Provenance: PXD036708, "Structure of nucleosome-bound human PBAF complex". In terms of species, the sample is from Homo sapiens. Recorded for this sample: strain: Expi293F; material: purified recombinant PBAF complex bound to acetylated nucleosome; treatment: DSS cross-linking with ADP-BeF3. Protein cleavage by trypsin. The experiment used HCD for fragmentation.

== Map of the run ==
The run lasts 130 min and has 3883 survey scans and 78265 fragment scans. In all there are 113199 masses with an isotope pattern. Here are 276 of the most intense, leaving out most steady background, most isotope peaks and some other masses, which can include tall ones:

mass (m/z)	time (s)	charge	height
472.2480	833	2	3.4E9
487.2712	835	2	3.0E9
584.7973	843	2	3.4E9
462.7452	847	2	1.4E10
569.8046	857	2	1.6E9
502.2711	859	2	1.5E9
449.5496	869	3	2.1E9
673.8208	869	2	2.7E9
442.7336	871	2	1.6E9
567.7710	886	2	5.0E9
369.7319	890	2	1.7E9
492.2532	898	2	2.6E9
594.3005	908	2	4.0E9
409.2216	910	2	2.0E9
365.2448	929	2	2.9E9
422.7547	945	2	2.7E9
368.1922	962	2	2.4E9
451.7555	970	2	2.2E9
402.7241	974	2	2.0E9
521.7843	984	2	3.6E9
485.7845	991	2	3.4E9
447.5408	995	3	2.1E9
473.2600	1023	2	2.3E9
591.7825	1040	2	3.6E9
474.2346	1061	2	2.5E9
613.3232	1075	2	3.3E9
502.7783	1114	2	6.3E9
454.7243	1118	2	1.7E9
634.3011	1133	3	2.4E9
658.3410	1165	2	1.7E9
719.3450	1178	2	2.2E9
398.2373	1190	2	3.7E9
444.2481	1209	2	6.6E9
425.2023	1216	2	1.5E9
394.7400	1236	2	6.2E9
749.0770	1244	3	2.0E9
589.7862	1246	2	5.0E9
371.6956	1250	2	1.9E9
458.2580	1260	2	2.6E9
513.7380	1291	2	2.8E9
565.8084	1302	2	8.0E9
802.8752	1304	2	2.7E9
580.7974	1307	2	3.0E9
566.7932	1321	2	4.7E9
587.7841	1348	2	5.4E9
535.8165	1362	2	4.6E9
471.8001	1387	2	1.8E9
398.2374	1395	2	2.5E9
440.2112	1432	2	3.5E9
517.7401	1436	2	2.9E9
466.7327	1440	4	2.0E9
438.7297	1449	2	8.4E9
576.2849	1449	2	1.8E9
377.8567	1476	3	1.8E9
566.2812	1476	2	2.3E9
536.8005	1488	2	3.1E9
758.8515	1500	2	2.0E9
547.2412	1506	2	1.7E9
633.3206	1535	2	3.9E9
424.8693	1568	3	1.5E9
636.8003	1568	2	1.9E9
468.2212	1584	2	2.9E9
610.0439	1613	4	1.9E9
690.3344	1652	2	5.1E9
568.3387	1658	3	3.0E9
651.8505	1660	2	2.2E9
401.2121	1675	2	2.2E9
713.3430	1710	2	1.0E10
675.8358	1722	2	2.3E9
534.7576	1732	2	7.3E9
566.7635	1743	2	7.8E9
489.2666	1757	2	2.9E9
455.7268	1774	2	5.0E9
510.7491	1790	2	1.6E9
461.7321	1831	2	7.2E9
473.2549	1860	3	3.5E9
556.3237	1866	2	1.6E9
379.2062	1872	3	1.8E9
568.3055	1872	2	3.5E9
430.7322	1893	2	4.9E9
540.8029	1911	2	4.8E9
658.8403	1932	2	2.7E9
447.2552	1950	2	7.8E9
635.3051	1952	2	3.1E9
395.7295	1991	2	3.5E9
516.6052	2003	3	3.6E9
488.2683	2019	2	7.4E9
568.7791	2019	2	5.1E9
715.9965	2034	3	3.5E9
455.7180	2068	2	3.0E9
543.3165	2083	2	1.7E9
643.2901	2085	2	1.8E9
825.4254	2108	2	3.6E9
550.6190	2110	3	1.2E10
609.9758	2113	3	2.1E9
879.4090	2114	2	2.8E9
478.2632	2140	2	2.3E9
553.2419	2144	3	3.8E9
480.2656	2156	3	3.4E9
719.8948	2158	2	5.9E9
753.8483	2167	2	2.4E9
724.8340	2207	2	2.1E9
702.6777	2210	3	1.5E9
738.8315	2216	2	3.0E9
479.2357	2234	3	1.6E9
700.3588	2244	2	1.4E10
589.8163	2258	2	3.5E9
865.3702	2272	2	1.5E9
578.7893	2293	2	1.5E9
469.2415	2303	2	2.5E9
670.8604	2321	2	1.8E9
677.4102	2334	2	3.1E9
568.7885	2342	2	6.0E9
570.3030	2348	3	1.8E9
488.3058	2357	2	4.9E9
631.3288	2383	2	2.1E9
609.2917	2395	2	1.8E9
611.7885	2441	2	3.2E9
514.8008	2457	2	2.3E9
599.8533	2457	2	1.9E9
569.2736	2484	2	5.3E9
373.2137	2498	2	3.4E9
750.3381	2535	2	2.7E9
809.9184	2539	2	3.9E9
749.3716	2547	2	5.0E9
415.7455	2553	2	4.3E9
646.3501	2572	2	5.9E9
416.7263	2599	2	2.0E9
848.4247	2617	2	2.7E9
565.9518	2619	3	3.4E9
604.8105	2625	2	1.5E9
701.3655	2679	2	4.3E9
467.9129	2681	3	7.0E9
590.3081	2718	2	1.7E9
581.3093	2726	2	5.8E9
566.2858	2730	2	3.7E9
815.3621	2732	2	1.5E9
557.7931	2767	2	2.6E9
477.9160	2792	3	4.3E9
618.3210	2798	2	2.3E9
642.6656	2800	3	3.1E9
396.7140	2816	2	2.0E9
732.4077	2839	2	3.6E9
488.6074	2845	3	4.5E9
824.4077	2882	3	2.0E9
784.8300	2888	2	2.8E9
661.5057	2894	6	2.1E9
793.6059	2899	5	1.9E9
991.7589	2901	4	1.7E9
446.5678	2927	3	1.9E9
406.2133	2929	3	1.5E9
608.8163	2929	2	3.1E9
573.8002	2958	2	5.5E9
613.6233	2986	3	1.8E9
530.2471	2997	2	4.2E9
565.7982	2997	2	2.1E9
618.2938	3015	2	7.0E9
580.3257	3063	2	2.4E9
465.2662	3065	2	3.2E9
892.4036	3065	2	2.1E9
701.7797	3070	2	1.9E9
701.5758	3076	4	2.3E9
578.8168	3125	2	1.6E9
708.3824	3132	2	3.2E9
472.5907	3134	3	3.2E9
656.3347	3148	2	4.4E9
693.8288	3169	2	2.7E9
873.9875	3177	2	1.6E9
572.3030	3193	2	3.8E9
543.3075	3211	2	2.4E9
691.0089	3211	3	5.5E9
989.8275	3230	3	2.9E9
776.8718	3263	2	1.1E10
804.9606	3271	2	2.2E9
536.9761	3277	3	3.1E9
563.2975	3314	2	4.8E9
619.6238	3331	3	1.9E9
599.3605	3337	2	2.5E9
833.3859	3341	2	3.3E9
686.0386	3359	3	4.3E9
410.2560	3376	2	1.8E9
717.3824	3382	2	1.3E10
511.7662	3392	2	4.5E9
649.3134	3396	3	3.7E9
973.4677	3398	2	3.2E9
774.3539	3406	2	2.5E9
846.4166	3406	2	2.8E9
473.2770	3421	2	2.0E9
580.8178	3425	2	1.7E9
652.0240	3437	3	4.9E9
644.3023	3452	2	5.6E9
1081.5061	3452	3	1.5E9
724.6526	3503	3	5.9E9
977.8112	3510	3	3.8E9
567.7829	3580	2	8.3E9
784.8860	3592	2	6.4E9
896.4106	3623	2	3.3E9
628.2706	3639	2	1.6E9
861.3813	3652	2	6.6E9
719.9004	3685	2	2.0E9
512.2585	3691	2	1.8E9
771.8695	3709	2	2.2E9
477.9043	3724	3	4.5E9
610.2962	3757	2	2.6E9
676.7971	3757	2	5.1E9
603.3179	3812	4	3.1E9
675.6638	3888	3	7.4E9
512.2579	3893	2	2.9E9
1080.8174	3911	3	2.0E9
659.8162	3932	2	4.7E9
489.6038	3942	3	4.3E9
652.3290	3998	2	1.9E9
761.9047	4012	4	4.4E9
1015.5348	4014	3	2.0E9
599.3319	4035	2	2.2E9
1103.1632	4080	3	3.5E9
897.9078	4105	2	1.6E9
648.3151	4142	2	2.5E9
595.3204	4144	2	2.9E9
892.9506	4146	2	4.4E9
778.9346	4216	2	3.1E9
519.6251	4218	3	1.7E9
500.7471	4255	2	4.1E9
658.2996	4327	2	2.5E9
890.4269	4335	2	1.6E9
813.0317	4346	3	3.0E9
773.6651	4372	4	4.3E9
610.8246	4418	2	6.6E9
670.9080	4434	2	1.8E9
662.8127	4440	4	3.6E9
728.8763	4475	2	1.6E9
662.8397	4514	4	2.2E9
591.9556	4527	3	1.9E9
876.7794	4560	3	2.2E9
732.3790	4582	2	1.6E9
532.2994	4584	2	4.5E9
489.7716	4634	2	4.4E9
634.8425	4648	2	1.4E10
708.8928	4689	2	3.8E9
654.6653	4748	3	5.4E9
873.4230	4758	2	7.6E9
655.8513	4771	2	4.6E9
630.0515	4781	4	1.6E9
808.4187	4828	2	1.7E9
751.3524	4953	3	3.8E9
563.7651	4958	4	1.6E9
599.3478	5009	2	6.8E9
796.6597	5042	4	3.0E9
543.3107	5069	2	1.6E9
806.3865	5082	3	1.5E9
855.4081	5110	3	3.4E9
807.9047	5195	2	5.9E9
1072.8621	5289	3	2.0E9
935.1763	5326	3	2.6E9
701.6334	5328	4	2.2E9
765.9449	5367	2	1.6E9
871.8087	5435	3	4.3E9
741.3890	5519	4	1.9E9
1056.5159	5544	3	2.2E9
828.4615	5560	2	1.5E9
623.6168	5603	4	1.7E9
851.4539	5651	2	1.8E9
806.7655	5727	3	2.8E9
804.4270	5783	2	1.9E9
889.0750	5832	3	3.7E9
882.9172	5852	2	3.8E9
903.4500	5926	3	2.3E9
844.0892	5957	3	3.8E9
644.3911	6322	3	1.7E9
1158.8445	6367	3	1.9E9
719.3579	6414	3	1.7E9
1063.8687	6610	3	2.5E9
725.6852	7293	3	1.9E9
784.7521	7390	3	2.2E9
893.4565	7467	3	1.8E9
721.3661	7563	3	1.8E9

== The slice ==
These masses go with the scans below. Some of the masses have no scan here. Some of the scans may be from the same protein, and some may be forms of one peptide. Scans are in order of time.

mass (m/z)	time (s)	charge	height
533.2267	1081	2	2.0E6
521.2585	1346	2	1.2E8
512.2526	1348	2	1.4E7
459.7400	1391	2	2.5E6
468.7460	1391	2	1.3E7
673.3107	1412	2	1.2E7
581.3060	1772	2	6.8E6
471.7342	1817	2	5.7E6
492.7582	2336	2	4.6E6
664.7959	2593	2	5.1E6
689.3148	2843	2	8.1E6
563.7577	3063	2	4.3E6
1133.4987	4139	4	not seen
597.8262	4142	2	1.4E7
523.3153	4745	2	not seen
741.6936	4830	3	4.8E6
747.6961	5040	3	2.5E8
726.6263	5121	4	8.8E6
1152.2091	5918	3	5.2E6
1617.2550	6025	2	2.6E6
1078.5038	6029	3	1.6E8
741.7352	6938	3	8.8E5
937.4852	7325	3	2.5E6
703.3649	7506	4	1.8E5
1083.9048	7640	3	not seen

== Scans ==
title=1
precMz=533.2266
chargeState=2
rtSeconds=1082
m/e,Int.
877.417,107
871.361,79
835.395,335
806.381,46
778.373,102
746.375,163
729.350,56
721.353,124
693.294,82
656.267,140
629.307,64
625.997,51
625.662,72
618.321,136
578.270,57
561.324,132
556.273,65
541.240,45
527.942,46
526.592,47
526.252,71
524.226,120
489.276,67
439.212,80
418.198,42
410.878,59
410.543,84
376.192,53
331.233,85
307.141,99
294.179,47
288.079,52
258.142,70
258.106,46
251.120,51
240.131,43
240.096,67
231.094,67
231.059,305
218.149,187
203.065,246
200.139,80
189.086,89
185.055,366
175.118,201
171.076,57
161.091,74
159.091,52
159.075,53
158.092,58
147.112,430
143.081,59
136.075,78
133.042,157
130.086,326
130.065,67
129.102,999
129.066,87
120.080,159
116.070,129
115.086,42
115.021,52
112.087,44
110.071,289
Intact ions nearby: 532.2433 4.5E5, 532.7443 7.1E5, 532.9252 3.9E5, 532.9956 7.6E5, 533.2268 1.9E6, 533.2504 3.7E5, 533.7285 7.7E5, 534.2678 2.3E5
What it could be:
1. DDGGC(cam)TELAK (confidence 0.99)
Fragment matches: 147.112 is y1, 218.149 is y2, 331.233 is y3, 561.324 is y5, 721.353 is y6, 778.373 is y7, 835.395 is y8, 418.198 is y8++, 231.059 is b2, 288.079 is b3, 129.102 is y1-H2O, 130.086 is y1-NH3, 200.139 is y2-H2O, 203.065 is a2, 524.226 is precursor-H2O++, 133.042 is immonium C(cam)

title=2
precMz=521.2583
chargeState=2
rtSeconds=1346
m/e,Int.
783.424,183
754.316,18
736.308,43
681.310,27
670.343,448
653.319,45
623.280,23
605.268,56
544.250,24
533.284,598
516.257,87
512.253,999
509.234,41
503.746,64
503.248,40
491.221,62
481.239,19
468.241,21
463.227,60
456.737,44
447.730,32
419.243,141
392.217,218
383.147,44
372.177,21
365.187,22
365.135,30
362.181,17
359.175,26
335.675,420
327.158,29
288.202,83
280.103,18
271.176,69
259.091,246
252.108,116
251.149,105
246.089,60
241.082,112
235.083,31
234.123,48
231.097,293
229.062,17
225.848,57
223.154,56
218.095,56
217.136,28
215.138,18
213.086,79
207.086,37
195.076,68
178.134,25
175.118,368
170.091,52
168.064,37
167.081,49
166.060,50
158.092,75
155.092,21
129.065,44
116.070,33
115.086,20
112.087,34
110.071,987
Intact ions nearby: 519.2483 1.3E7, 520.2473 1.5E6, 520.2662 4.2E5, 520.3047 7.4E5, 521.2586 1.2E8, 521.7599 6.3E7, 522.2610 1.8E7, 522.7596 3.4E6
What it could be:
1. EELHNMLR (confidence 0.99)
Fragment matches: 175.118 is y1, 288.202 is y2, 419.243 is y3, 533.284 is y4, 670.343 is y5, 335.675 is y5++, 783.424 is y6, 392.217 is y6++, 456.737 is y7++, 259.091 is b2, 372.177 is b3, 509.234 is b4, 623.280 is b5, 754.316 is b6, 158.092 is y1-NH3, 271.176 is y2-NH3, 516.257 is y4-NH3, 653.319 is y5-NH3, 327.158 is y5-NH3++, 447.730 is y7-H2O++, 241.082 is b2-H2O, 491.221 is b4-H2O, 605.268 is b5-H2O, 736.308 is b6-H2O, 231.097 is a2, 481.239 is a4, 512.253 is precursor-H2O++, 218.095 is internal NM-CO, 223.154 is internal LH-CO, 246.089 is internal NM, 251.149 is internal LH, 252.108 is internal HN, 359.175 is internal NML, 383.147 is internal HNM, 110.071 is immonium H, 112.087 is immonium R-NH3

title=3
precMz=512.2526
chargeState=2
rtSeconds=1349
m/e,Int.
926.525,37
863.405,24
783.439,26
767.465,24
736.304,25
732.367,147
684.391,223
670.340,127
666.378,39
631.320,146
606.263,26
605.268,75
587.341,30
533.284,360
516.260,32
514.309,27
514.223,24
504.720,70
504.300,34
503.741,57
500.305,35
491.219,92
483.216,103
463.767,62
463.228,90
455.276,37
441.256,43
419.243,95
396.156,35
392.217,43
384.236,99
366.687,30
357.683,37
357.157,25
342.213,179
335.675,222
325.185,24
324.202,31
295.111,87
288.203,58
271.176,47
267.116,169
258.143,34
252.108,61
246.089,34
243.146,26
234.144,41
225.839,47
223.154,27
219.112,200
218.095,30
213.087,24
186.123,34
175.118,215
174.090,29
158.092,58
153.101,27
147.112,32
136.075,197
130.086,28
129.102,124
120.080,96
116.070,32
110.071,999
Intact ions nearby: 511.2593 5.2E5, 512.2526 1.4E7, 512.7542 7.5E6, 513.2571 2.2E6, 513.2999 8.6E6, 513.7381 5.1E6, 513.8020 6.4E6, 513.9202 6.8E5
Compared with scan 2, this peptide measures about 18.01 Da lighter. The peaks in common include that scan's y1, y2, y3, y4, y5, y5++, y6 and y6++. Moved by the same mass: that scan's b4 to 491.219, b5 to 605.268, b6 to 736.304.
What it could be:
1. (pyro)-EELHNMLR (confidence 0.75)
Fragment matches: 175.118 is y1, 288.203 is y2, 419.243 is y3, 533.284 is y4, 670.340 is y5, 335.675 is y5++, 783.439 is y6, 392.217 is y6++, 491.219 is b4, 605.268 is b5, 736.304 is b6, 158.092 is y1-NH3, 271.176 is y2-NH3, 516.260 is y4-NH3, 213.087 is a2, 463.228 is a4, 503.741 is precursor-NH3++, 218.095 is internal NM-CO, 246.089 is internal NM, 252.108 is internal HN, 110.071 is immonium H

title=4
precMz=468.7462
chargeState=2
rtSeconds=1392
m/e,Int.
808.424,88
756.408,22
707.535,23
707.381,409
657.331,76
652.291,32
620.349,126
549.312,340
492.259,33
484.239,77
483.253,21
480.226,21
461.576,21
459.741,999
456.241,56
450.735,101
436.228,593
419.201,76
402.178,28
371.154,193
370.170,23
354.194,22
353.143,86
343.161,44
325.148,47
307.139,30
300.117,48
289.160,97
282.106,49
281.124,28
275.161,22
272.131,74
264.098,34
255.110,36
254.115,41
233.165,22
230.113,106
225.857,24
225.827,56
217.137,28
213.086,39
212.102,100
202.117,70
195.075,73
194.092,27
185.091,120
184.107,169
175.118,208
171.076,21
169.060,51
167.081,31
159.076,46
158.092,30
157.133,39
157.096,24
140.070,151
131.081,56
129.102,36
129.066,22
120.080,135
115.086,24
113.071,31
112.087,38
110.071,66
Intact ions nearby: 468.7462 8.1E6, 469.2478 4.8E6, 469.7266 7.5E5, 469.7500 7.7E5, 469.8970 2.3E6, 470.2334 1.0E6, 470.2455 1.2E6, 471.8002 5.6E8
What it could be:
1. QTSAIFNR (confidence 0.99)
Fragment matches: 175.118 is y1, 289.160 is y2, 436.228 is y3, 549.312 is y4, 275.161 is y4++, 620.349 is y5, 707.381 is y6, 354.194 is y6++, 808.424 is y7, 230.113 is b2, 158.092 is y1-NH3, 272.131 is y2-NH3, 419.201 is y3-NH3, 212.102 is b2-H2O, 213.086 is b2-NH3, 300.117 is b3-NH3, 370.170 is b4-H2O, 371.154 is b4-NH3, 483.253 is b5-H2O, 484.239 is b5-NH3, 202.117 is a2, 459.741 is precursor-H2O++, 131.081 is internal SA-CO, 159.076 is internal SA, 112.087 is immonium R-NH3, 120.080 is immonium F

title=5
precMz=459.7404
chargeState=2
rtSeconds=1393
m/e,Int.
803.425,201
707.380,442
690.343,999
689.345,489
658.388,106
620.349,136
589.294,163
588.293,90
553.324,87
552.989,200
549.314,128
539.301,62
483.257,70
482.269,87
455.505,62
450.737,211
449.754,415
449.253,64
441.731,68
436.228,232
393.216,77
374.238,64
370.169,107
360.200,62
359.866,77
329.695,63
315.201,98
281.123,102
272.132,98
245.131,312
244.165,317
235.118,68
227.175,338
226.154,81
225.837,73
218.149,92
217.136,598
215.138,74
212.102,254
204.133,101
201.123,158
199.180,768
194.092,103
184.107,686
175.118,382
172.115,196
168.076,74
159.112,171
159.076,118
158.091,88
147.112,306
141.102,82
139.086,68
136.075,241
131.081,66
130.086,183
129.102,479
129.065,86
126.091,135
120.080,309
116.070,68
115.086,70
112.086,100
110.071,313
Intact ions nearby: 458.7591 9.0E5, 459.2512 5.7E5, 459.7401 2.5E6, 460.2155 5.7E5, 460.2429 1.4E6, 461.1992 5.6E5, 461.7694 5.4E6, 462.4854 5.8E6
Compared with scan 4, the neutral mass is about 18.01 Da lighter. Shared peaks include that scan's y1, y3, y4, y5 and y6. Moved by the same mass: that scan's b2 to 212.102.
What it could be:
1. QT(-h2o)SAIFNR (confidence 0.90)
Fragment matches: 175.118 is y1, 436.228 is y3, 549.314 is y4, 620.349 is y5, 707.380 is y6, 212.102 is b2, 370.169 is b4, 483.257 is b5, 158.091 is y1-NH3, 272.132 is y2-NH3, 194.092 is b2-H2O, 281.123 is b3-H2O, 184.107 is a2, 450.737 is precursor-H2O++, 112.086 is immonium R-NH3, 120.080 is immonium F

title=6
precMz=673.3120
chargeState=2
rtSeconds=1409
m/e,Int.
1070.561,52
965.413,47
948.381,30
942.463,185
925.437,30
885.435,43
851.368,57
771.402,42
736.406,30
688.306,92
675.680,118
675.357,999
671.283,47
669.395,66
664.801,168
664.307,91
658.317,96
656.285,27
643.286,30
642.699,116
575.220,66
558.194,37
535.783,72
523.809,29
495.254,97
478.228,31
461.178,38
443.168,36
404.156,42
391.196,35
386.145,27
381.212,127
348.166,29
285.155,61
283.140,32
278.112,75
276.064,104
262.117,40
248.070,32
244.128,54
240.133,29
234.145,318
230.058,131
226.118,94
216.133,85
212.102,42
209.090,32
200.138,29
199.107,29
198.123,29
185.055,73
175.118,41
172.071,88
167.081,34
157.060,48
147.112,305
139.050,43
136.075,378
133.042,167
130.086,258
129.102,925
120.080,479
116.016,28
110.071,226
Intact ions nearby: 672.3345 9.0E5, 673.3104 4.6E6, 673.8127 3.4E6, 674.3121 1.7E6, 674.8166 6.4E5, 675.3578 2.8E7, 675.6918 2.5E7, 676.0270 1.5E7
What it could be:
1. C(cam)DKGNLYNFSK (confidence 0.99)
Fragment matches: 147.112 is y1, 234.145 is y2, 381.212 is y3, 495.254 is y4, 658.317 is y5, 771.402 is y6, 885.435 is y7, 942.463 is y8, 1070.561 is y9, 535.783 is y9++, 276.064 is b2, 404.156 is b3, 461.178 is b4, 575.220 is b5, 688.306 is b6, 851.368 is b7, 965.413 is b8, 129.102 is y1-H2O, 130.086 is y1-NH3, 216.133 is y2-H2O, 478.228 is y4-NH3, 925.437 is y8-NH3, 386.145 is b3-H2O, 443.168 is b4-H2O, 558.194 is b5-NH3, 671.283 is b6-NH3, 948.381 is b8-NH3, 133.042 is a1, 248.070 is a2, 664.307 is precursor-H2O++, 664.801 is precursor-NH3++, 172.071 is internal GN, 244.128 is internal DK, 262.117 is internal NF, 278.112 is internal YN, 285.155 is internal GNL, 391.196 is internal NLY, 120.080 is immonium F, 136.075 is immonium Y

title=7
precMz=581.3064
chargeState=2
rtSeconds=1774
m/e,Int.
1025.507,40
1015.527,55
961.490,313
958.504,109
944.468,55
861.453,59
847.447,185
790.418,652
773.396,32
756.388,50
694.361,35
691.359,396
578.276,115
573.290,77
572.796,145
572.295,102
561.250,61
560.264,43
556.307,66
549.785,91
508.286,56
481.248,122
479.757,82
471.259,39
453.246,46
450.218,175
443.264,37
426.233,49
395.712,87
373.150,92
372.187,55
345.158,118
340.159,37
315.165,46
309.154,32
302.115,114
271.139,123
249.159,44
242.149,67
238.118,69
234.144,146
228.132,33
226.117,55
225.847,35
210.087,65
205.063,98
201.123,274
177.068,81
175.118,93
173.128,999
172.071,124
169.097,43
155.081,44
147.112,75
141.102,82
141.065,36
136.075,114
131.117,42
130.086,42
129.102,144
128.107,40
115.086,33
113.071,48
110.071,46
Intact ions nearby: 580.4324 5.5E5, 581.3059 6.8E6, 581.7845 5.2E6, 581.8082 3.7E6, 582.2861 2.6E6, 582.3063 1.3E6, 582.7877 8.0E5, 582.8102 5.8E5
What it could be:
1. SLNGVLQSESK (confidence 0.99)
Fragment matches: 147.112 is y1, 234.144 is y2, 450.218 is y4, 578.276 is y5, 691.359 is y6, 847.447 is y8, 961.490 is y9, 481.248 is y9++, 201.123 is b2, 315.165 is b3, 372.187 is b4, 471.259 is b5, 129.102 is y1-H2O, 130.086 is y1-NH3, 560.264 is y5-H2O, 561.250 is y5-NH3, 773.396 is y7-NH3, 944.468 is y9-NH3, 453.246 is b5-H2O, 173.128 is a2, 572.796 is precursor-NH3++, 172.071 is internal NG, 228.132 is internal LN, 242.149 is internal LQ, 271.139 is internal NGV

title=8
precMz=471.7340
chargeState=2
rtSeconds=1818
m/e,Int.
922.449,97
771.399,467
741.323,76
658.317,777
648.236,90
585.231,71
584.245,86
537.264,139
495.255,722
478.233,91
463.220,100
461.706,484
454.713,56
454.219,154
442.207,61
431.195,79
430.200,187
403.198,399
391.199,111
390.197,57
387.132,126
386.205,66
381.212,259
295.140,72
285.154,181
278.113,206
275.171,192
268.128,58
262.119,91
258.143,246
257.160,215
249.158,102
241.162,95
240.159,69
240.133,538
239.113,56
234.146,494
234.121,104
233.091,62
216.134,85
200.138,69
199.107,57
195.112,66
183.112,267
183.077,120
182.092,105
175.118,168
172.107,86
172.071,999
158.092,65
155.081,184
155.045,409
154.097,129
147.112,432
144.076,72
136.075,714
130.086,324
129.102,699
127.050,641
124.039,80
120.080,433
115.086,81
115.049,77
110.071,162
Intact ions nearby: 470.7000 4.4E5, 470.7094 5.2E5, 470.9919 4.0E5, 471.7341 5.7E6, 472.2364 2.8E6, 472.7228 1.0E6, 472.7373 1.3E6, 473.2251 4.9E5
Compared with scan 6, this peptide measures about 403.16 Da lighter. Shared peaks include scan 6's y1, y2, y3, y4, y5 and y6. Moved by the same mass: scan 6's b6 to 285.154 (b3 here).
What it could be:
1. GNLYNFSK (confidence 0.99)
Fragment matches: 147.112 is y1, 234.146 is y2, 381.212 is y3, 495.255 is y4, 658.317 is y5, 771.399 is y6, 386.205 is y6++, 172.071 is b2, 285.154 is b3, 129.102 is y1-H2O, 130.086 is y1-NH3, 216.134 is y2-H2O, 478.233 is y4-NH3, 155.045 is b2-NH3, 268.128 is b3-NH3, 431.195 is b4-NH3, 144.076 is a2, 257.160 is a3, 463.220 is precursor-NH3++, 234.121 is internal NF-CO, 262.119 is internal NF, 278.113 is internal YN, 391.199 is internal NLY, 120.080 is immonium F, 136.075 is immonium Y

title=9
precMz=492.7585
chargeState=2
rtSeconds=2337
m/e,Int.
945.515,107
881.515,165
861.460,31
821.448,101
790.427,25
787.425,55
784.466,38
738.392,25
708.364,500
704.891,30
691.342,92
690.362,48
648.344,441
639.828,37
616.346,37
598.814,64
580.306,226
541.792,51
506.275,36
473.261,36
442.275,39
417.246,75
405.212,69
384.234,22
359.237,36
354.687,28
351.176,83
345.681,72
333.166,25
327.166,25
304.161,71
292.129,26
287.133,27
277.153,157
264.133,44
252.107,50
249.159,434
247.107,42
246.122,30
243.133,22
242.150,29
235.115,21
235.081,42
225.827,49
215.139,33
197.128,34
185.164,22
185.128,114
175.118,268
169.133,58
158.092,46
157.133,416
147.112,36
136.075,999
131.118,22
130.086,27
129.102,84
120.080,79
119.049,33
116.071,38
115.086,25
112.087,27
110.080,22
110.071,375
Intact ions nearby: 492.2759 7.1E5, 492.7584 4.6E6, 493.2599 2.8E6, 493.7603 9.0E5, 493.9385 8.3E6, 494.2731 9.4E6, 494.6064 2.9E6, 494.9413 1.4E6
What it could be:
1. YLQYLER (confidence 0.99)
Fragment matches: 175.118 is y1, 304.161 is y2, 417.246 is y3, 580.306 is y4, 708.364 is y5, 354.687 is y5++, 821.448 is y6, 277.153 is b2, 405.212 is b3, 158.092 is y1-NH3, 287.133 is y2-NH3, 691.342 is y5-NH3, 345.681 is y5-H2O++, 249.159 is a2, 215.139 is internal LE-CO, 242.150 is internal LQ, 243.133 is internal LE, 264.133 is internal QY-CO, 292.129 is internal QY, 112.087 is immonium R-NH3, 136.075 is immonium Y

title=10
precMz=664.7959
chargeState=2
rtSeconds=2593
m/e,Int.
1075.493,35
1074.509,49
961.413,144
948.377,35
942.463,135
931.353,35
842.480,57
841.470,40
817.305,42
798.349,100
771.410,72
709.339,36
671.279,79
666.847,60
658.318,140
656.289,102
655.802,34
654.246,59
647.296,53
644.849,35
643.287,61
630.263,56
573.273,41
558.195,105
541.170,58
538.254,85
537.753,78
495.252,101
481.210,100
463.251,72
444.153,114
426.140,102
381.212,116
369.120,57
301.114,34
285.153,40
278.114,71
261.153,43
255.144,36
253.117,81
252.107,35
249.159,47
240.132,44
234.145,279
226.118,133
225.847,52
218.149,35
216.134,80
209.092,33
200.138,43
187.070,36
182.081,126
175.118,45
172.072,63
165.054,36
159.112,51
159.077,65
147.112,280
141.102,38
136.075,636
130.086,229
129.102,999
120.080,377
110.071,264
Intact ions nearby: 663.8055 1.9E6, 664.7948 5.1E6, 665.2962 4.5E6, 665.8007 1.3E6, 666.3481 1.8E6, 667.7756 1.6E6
Compared with scan 6, this peptide measures about 17.03 Da lighter. Shared peaks include scan 6's y1, y2, y3, y4, y5 and y8. Moved by the same mass: that scan's b4 to 444.153, b5 to 558.195, b6 to 671.279, b8 to 948.377.
What it could be:
1. C(pyrocam)DKGNLYNFSK (confidence 0.70)
Fragment matches: 147.112 is y1, 234.145 is y2, 381.212 is y3, 495.252 is y4, 658.318 is y5, 942.463 is y8, 444.153 is b4, 558.195 is b5, 671.279 is b6, 948.377 is b8, 129.102 is y1-H2O, 130.086 is y1-NH3, 216.134 is y2-H2O, 369.120 is b3-H2O, 426.140 is b4-H2O, 541.170 is b5-NH3, 654.246 is b6-NH3, 931.353 is b8-NH3, 643.287 is a6, 656.289 is precursor-NH3++, 172.072 is internal GN, 278.114 is internal YN, 285.153 is internal GNL, 120.080 is immonium F, 136.075 is immonium Y

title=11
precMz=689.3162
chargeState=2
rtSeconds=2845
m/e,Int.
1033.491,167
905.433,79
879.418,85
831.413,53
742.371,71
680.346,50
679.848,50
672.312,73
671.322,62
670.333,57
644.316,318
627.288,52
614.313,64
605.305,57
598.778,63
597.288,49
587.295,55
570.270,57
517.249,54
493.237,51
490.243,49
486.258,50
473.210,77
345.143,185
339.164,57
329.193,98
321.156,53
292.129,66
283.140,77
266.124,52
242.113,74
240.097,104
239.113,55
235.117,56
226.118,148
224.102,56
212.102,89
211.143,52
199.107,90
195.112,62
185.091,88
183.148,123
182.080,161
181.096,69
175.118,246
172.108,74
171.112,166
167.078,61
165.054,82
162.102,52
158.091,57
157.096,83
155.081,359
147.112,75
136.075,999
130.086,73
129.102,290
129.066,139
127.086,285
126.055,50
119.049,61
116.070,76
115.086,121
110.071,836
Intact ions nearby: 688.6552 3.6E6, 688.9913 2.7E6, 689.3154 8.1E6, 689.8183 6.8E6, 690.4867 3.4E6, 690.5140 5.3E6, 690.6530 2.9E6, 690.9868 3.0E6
What it could be:
1. DKELQQYQYY (confidence 0.99)
Fragment matches: 182.080 is y1, 345.143 is y2, 486.258 is b4, 614.313 is b5, 742.371 is b6, 905.433 is b7, 1033.491 is b8, 517.249 is b8++, 598.778 is b9++, 226.118 is b2-H2O, 597.288 is b5-NH3, 136.075 is immonium Y

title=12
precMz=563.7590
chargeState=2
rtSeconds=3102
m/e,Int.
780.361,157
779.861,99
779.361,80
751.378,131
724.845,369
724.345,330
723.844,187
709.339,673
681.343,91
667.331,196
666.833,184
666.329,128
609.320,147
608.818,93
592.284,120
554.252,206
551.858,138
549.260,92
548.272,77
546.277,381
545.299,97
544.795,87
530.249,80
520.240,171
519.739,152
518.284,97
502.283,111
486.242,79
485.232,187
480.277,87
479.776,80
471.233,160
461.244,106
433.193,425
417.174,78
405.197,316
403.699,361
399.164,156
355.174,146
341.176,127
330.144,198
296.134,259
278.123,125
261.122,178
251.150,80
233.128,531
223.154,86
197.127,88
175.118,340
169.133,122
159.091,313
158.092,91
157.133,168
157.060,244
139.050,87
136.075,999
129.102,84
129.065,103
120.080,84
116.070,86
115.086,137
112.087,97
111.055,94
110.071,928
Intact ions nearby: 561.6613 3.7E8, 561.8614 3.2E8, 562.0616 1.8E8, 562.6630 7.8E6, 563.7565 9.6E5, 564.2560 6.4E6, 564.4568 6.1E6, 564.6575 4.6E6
What it could be: not identified

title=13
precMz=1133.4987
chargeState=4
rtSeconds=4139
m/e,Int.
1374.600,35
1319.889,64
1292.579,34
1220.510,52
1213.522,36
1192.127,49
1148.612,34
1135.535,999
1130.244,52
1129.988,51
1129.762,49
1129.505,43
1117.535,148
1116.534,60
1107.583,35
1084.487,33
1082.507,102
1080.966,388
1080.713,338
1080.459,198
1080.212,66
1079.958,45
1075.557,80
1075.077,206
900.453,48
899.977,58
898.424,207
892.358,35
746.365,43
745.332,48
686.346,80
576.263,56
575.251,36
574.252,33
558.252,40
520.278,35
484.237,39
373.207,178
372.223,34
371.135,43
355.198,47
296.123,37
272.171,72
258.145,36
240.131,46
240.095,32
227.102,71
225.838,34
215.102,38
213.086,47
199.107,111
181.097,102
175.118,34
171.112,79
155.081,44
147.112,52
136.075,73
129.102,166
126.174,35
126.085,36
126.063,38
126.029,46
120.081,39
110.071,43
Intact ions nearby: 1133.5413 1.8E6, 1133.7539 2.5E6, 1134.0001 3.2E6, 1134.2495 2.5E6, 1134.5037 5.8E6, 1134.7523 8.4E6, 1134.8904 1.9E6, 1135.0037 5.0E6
What it could be: no confident match

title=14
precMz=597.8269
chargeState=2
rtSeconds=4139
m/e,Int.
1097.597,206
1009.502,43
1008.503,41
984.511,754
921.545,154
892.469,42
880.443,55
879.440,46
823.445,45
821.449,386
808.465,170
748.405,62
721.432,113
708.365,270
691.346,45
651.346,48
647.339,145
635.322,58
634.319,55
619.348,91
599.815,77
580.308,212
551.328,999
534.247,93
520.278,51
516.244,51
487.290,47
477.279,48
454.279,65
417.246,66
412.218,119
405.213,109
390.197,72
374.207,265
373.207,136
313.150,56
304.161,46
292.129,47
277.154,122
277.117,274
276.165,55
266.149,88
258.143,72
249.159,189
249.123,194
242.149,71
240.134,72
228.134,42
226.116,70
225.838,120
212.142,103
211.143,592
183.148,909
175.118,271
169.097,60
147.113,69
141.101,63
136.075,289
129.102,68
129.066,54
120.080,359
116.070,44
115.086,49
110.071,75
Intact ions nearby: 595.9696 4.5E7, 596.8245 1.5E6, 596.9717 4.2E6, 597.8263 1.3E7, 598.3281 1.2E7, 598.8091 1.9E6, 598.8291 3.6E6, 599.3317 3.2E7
Compared with scan 9, this peptide measures about 210.14 Da heavier. Shared peaks include scan 9's y1, y2, y3, y4, y5 and y6. Shifted by that mass: that scan's b2 to 487.290 (b4 here).
What it could be:
1. PLYLQYLER (confidence 0.99)
Fragment matches: 175.118 is y1, 304.161 is y2, 417.246 is y3, 580.308 is y4, 708.365 is y5, 821.449 is y6, 984.511 is y7, 1097.597 is y8, 211.143 is b2, 374.207 is b3, 487.290 is b4, 691.346 is y5-NH3, 183.148 is a2, 242.149 is internal LQ, 249.159 is internal LY-CO, 277.154 is internal LY, 292.129 is internal QY, 405.213 is internal YLQ, 136.075 is immonium Y

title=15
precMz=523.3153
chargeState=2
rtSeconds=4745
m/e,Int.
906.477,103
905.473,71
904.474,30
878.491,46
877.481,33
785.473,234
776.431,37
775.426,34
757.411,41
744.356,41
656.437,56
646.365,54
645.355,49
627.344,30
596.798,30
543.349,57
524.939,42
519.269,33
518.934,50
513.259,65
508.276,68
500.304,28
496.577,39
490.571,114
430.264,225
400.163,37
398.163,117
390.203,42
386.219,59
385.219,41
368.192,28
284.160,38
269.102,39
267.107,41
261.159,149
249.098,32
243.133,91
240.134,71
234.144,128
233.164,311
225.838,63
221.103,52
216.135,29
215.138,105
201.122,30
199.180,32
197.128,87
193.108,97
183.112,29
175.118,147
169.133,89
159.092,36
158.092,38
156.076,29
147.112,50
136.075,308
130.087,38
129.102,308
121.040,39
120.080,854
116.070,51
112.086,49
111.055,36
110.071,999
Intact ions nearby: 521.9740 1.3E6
What it could be:
1. FLELLPVSK (confidence 0.99)
Fragment matches: 147.112 is y1, 234.144 is y2, 430.264 is y4, 543.349 is y5, 656.437 is y6, 785.473 is y7, 261.159 is b2, 390.203 is b3, 129.102 is y1-H2O, 130.087 is y1-NH3, 216.135 is y2-H2O, 233.164 is a2, 284.160 is internal PVS, 120.080 is immonium F

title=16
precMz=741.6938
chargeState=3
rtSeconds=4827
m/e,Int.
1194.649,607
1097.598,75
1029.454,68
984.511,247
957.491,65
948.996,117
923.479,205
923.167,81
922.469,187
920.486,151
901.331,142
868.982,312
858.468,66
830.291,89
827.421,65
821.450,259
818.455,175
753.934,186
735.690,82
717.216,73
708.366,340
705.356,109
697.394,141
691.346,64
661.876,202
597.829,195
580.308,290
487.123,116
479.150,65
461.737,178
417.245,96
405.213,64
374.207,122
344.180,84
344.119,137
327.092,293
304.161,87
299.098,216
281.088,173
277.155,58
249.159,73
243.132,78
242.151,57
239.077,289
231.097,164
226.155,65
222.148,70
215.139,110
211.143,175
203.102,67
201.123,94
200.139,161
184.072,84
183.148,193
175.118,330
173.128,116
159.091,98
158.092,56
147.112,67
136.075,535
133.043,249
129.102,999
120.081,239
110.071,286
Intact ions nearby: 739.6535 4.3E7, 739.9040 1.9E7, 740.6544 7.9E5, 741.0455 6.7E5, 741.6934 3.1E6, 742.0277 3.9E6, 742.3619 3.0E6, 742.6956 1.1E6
What it could be:
1. D(-h2o)DGGC(cam)TELAKPLYLQYLER (confidence 0.45)
2. DD(-h2o)GGC(cam)TELAKPLYLQYLER (confidence 0.45)
Fragment matches (top candidate): 175.118 is y1, 304.161 is y2, 417.245 is y3, 580.308 is y4, 708.366 is y5, 821.450 is y6, 984.511 is y7, 1097.598 is y8, 1194.649 is y9, 597.829 is y9++, 661.876 is y10++, 697.394 is y11++, 753.934 is y12++, 818.455 is y13++, 868.982 is y14++, 948.996 is y15++, 327.092 is b4, 487.123 is b5, 717.216 is b7, 830.291 is b8, 901.331 is b9, 158.092 is y1-NH3, 691.346 is y5-NH3, 299.098 is a4, 735.690 is precursor-H2O+++, 183.148 is internal PL-CO, 200.139 is internal AK, 203.102 is internal TE-CO, 211.143 is internal PL, 215.139 is internal EL-CO, 226.155 is internal KP, 231.097 is internal TE, 242.151 is internal LQ, 243.132 is internal EL, 249.159 is internal LY-CO, 277.155 is internal LY, 344.180 is internal TEL, 374.207 is internal PLY, 405.213 is internal YLQ, 133.043 is immonium C(cam), 136.075 is immonium Y

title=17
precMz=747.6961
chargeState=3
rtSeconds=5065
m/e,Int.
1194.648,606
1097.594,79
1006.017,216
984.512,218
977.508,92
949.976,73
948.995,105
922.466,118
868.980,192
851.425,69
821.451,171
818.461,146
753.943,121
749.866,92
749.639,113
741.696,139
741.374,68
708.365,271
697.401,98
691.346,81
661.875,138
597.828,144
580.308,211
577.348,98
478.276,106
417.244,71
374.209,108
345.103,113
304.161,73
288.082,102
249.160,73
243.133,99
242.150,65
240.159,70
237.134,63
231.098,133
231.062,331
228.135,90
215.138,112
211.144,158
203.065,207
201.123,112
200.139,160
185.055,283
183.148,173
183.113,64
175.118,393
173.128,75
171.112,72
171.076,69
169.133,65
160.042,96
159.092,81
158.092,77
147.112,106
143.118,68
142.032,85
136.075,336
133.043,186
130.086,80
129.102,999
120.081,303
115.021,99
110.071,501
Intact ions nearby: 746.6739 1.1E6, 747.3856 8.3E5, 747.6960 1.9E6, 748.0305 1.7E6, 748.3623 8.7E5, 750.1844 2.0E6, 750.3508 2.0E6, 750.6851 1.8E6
Relative to scan 14, the neutral mass is about 1046.43 Da heavier. Shared peaks include scan 14's y1, y2, y3, y4, y5, y6, y7 and y8.
What it could be:
1. DDGGC(cam)TELAKPLYLQYLER (confidence 0.99)
Fragment matches: 175.118 is y1, 304.161 is y2, 417.244 is y3, 580.308 is y4, 708.365 is y5, 821.451 is y6, 984.512 is y7, 1097.594 is y8, 1194.648 is y9, 597.828 is y9++, 661.875 is y10++, 818.461 is y13++, 868.980 is y14++, 948.995 is y15++, 977.508 is y16++, 1006.017 is y17++, 231.062 is b2, 288.082 is b3, 345.103 is b4, 158.092 is y1-NH3, 203.065 is a2, 741.696 is precursor-H2O+++, 183.148 is internal PL-CO, 200.139 is internal AK, 211.144 is internal PL, 215.138 is internal EL-CO, 231.098 is internal TE, 242.150 is internal LQ, 243.133 is internal EL, 374.209 is internal PLY, 133.043 is immonium C(cam), 136.075 is immonium Y

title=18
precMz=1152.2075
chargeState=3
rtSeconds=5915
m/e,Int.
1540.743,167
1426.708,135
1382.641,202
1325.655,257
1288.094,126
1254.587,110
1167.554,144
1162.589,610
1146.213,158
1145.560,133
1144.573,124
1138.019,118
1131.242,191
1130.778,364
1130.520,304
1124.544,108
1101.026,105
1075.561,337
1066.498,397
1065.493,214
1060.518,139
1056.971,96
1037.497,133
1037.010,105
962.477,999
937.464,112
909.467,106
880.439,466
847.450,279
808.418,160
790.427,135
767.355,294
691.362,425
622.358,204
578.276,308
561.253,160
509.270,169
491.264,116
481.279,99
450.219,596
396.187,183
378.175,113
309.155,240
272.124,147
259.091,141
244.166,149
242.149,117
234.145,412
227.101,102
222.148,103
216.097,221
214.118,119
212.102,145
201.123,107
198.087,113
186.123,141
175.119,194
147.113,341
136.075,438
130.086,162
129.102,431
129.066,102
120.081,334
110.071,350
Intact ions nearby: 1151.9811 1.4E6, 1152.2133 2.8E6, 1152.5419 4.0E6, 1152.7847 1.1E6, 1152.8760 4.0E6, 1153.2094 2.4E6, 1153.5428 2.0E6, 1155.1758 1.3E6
Compared with scan 7, this peptide measures about 2293.00 Da heavier. Shared peaks include that scan's y1, y2, y4, y5, y6 and y8.
What it could be:
1. EEPPNSLLGETSGAGSSGMLNTYSLN(deam)GVLQSESK (confidence 0.99)
Fragment matches: 147.113 is y1, 234.145 is y2, 450.219 is y4, 578.276 is y5, 691.362 is y6, 790.427 is y7, 847.450 is y8, 962.477 is y9, 1075.561 is y10, 1162.589 is y11, 1325.655 is y12, 1426.708 is y13, 1540.743 is y14, 1101.026 is y22++, 1288.094 is y26++, 259.091 is b2, 767.355 is b7, 880.439 is b8, 937.464 is b9, 1066.498 is b10, 1167.554 is b11, 1254.587 is b12, 1382.641 is b14, 129.102 is y1-H2O, 130.086 is y1-NH3, 561.253 is y5-NH3, 1144.573 is y11-H2O, 1145.560 is y11-NH3, 909.467 is a9, 1146.213 is precursor-H2O+++, 129.066 is internal GA, 198.087 is internal NT-H2O, 201.123 is internal SL, 212.102 is internal PN, 216.097 is internal NT, 227.101 is internal EP, 242.149 is internal LQ, 272.124 is internal N(deam)GV, 309.155 is internal PPN, 396.187 is internal PPNS, 509.270 is internal PPNSL, 622.358 is internal PPNSLL, 136.075 is immonium Y

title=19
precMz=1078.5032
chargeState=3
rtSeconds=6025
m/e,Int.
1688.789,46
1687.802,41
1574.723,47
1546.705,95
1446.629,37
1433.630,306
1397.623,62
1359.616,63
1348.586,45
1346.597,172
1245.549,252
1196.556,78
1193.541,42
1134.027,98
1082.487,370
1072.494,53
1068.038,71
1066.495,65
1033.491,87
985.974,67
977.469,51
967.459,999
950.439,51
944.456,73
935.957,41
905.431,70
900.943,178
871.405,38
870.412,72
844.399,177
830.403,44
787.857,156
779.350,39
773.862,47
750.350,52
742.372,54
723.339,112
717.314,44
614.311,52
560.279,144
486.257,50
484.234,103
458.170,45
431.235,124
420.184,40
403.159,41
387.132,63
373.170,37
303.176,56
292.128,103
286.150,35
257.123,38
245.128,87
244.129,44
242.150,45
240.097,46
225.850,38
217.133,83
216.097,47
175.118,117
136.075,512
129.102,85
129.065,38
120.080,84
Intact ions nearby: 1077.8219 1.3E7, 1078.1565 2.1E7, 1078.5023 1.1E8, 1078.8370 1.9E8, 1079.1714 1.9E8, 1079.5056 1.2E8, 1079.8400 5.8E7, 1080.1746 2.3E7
Against scan 11, the neutral mass is about 1855.87 Da heavier. Recurring here: scan 11's b4, b5, b6, b7 and b8.
What it could be:
1. DKELQQYQYYSAGLLSTYDPFYEQQR (confidence 0.99)
Fragment matches: 175.118 is y1, 303.176 is y2, 431.235 is y3, 560.279 is y4, 723.339 is y5, 870.412 is y6, 967.459 is y7, 484.234 is y7++, 1082.487 is y8, 1245.549 is y9, 1346.597 is y10, 1433.630 is y11, 717.314 is y11++, 1546.705 is y12, 773.862 is y12++, 830.403 is y13++, 244.129 is b2, 373.170 is b3, 486.257 is b4, 614.311 is b5, 742.372 is b6, 905.431 is b7, 1033.491 is b8, 1196.556 is b9, 1359.616 is b10, 787.857 is b13++, 1687.802 is b14, 844.399 is b14++, 900.943 is b15++, 944.456 is b16++, 1134.027 is b19++, 286.150 is y2-NH3, 950.439 is y7-NH3, 779.350 is b13-NH3++, 985.974 is b17-H2O++, 1072.494 is precursor-H2O+++, 129.065 is internal AG, 216.097 is internal SAG, 217.133 is internal PF-CO, 242.150 is internal LQ, 245.128 is internal PF, 257.123 is internal QQ, 292.128 is internal QY, 420.184 is internal QQY, 120.080 is immonium F, 136.075 is immonium Y

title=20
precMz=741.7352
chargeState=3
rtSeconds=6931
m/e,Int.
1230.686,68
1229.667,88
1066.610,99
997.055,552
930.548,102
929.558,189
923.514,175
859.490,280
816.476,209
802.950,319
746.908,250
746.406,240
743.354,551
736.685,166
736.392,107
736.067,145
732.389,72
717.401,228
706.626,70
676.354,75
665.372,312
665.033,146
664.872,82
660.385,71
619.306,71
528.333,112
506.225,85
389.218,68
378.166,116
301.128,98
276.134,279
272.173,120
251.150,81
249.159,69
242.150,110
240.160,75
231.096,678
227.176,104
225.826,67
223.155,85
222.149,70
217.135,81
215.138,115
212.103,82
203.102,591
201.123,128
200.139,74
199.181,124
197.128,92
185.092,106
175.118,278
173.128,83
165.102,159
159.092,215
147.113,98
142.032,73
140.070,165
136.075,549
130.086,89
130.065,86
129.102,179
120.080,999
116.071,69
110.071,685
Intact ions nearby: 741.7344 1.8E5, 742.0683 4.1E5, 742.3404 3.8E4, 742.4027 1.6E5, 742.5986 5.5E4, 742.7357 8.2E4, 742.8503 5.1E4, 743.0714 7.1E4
What it could be:
1. TEFQLLYVYHLVGPFLQR (confidence 0.99)
Fragment matches: 175.118 is y1, 660.385 is y5, 717.401 is y6, 816.476 is y7, 929.558 is y8, 1066.610 is y9, 1229.667 is y10, 664.872 is y11++, 746.406 is y12++, 802.950 is y13++, 859.490 is y14++, 923.514 is y15++, 997.055 is y16++, 665.033 is y16+++, 231.096 is b2, 378.166 is b3, 506.225 is b4, 619.306 is b5, 732.389 is b6, 203.102 is a2, 736.067 is precursor-NH3+++, 199.181 is internal LL-CO, 223.155 is internal HL-CO, 227.176 is internal LL, 242.150 is internal QL, 251.150 is internal HL, 276.134 is internal FQ, 301.128 is internal YH, 389.218 is internal FQL, 110.071 is immonium H, 120.080 is immonium F, 136.075 is immonium Y, 665.372 is y16+++ 13C, 746.908 is y12++ 13C

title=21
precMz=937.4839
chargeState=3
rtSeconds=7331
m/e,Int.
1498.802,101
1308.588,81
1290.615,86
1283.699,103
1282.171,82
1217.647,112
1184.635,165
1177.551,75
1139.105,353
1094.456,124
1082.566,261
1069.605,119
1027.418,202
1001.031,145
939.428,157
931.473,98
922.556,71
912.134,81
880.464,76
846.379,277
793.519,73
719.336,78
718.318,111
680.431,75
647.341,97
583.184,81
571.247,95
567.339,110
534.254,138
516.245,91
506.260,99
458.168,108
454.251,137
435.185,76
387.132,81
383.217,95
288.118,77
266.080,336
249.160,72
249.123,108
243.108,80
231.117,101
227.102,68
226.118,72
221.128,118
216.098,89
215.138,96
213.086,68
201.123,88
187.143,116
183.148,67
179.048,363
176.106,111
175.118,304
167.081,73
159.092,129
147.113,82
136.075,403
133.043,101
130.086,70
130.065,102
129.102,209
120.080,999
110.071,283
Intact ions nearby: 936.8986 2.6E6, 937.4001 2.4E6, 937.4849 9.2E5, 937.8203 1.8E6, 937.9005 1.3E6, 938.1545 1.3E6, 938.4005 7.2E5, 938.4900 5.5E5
What it could be:
1. FTEGVLYNQFLSQVDFELLLAHAR (confidence 0.99)
Fragment matches: 175.118 is y1, 383.217 is y3, 454.251 is y4, 567.339 is y5, 680.431 is y6, 793.519 is y7, 922.556 is y8, 1069.605 is y9, 1184.635 is y10, 1283.699 is y11, 1498.802 is y13, 1001.031 is y17++, 1082.566 is y18++, 1139.105 is y19++, 249.123 is b2, 435.185 is b4, 534.254 is b5, 647.341 is b6, 231.117 is b2-H2O, 516.245 is b5-H2O, 221.128 is a2, 506.260 is a5, 931.473 is precursor-H2O+++, 201.123 is internal LS, 216.098 is internal SQ, 243.108 is internal NQ, 288.118 is internal TEG, 110.071 is immonium H, 120.080 is immonium F, 136.075 is immonium Y

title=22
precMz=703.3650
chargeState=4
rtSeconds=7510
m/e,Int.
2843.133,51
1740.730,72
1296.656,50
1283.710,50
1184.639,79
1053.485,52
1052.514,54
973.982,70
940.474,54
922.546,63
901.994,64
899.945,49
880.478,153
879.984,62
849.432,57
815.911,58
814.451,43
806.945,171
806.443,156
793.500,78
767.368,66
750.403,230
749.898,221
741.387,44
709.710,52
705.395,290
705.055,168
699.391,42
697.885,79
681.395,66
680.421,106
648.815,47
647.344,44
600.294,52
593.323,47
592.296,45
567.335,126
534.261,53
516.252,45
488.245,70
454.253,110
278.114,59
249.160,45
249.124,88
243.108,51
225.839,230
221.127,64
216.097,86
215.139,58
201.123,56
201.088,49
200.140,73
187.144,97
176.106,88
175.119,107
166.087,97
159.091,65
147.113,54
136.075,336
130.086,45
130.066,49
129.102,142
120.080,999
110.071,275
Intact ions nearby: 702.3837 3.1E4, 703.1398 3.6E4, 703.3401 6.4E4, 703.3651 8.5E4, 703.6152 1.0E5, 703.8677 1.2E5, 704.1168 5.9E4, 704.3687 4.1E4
Same neutral mass as scan 21, in a different charge state, but 3 min later. Recurring here: scan 21's y1, y4, y5, y6, y7, y8, y10 and y11.
What it could be:
1. FTEGVLYNQFLSQVDFELLLAHAR (confidence 0.99)
Fragment matches: 175.119 is y1, 454.253 is y4, 567.335 is y5, 680.421 is y6, 793.500 is y7, 922.546 is y8, 1184.639 is y10, 1283.710 is y11, 749.898 is y13++, 806.443 is y14++, 879.984 is y15++, 249.124 is b2, 534.261 is b5, 647.344 is b6, 1052.514 is b9, 697.885 is y12-NH3++, 741.387 is y13-NH3++, 516.252 is b5-H2O, 221.127 is a2, 201.123 is internal LS, 216.097 is internal SQ, 243.108 is internal NQ, 278.114 is internal YN, 110.071 is immonium H, 120.080 is immonium F, 136.075 is immonium Y, 750.403 is y13++ 13C, 806.945 is y14++ 13C

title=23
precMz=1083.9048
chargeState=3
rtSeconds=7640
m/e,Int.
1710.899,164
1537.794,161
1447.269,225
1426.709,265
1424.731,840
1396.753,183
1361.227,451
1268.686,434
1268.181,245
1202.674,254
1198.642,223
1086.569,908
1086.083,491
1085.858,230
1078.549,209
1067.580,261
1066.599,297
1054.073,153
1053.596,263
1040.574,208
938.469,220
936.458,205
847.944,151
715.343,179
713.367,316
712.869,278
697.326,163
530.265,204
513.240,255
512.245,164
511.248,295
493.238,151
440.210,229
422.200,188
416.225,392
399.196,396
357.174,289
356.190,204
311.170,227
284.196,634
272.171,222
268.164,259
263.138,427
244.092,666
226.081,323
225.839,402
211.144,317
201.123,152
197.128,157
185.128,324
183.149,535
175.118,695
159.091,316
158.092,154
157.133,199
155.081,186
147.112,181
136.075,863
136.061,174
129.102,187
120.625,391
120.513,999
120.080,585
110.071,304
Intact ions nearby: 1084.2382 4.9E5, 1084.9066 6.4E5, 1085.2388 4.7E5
What it could be:
1. ENITAWMNAIGLIITALPEPYWIVLHDR (confidence 0.90)
Fragment matches: 175.118 is y1, 1198.642 is y9, 1424.731 is y11, 712.869 is y11++, 1537.794 is y12, 1053.596 is y18++, 1202.674 is y21++, 1268.181 is y22++, 1361.227 is y23++, 1396.753 is y24++, 1447.269 is y25++, 244.092 is b2, 357.174 is b3, 715.343 is b6, 158.092 is y1-NH3, 226.081 is b2-H2O, 440.210 is b4-H2O, 511.248 is b5-H2O, 697.326 is b6-H2O, 284.196 is internal IGL, 356.190 is internal NAIG, 110.071 is immonium H, 136.075 is immonium Y, 159.091 is immonium W, 713.367 is y11++ 13C, 1268.686 is y22++ 13C

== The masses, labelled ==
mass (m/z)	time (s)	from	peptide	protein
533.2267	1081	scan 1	DDGGC(cam)TELAK	INO80
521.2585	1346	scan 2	EELHNMLR	INO80
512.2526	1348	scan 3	(pyro)-EELHNMLR (uncertain)	INO80, if the peptide is right
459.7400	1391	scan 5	QT(-h2o)SAIFNR	INO80
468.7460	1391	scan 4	QTSAIFNR	INO80
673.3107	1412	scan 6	C(cam)DKGNLYNFSK	INO80
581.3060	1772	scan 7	SLNGVLQSESK	INO80
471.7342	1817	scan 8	GNLYNFSK	INO80
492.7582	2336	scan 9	YLQYLER	INO80
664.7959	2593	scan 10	C(pyrocam)DKGNLYNFSK (uncertain)	INO80, if the peptide is right
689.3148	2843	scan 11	DKELQQYQYY	INO80
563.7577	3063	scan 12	unassigned	-
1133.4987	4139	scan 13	unassigned	-
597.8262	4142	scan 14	PLYLQYLER	INO80
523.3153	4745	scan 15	FLELLPVSK	MED23
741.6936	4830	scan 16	D(-h2o)DGGC(cam)TELAKPLYLQYLER (site uncertain)	INO80
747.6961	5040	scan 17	DDGGC(cam)TELAKPLYLQYLER	INO80
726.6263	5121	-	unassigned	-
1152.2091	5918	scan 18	EEPPNSLLGETSGAGSSGMLNTYSLN(deam)GVLQSESK	INO80
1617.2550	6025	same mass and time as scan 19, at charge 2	DKELQQYQYYSAGLLSTYDPFYEQQR	INO80
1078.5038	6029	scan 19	DKELQQYQYYSAGLLSTYDPFYEQQR	INO80
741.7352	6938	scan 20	TEFQLLYVYHLVGPFLQR	MED23
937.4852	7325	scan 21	FTEGVLYNQFLSQVDFELLLAHAR	GTF2H4
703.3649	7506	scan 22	FTEGVLYNQFLSQVDFELLLAHAR	GTF2H4
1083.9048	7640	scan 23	ENITAWMNAIGLIITALPEPYWIVLHDR	MED23

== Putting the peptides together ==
- Scans 1, 2, 4, 5, 6, 7, 8, 9, 11, 14, 16, 17, 18 and 19: 12 peptides of Chromatin-remodeling ATPase INO80 (INO80, Q9ULG1). These scans cover residues 9-27, 37-44, 74-118, 155-162 and 177-202 of its 1556 residues. Scans 3 and 10 may belong here too.
- Scans 15, 20 and 23: 3 peptides of Mediator of RNA polymerase II transcription subunit 23 (MED23, Q9ULK4). These scans cover residues 974-982, 1140-1167 and 1241-1258 of its 1368 residues.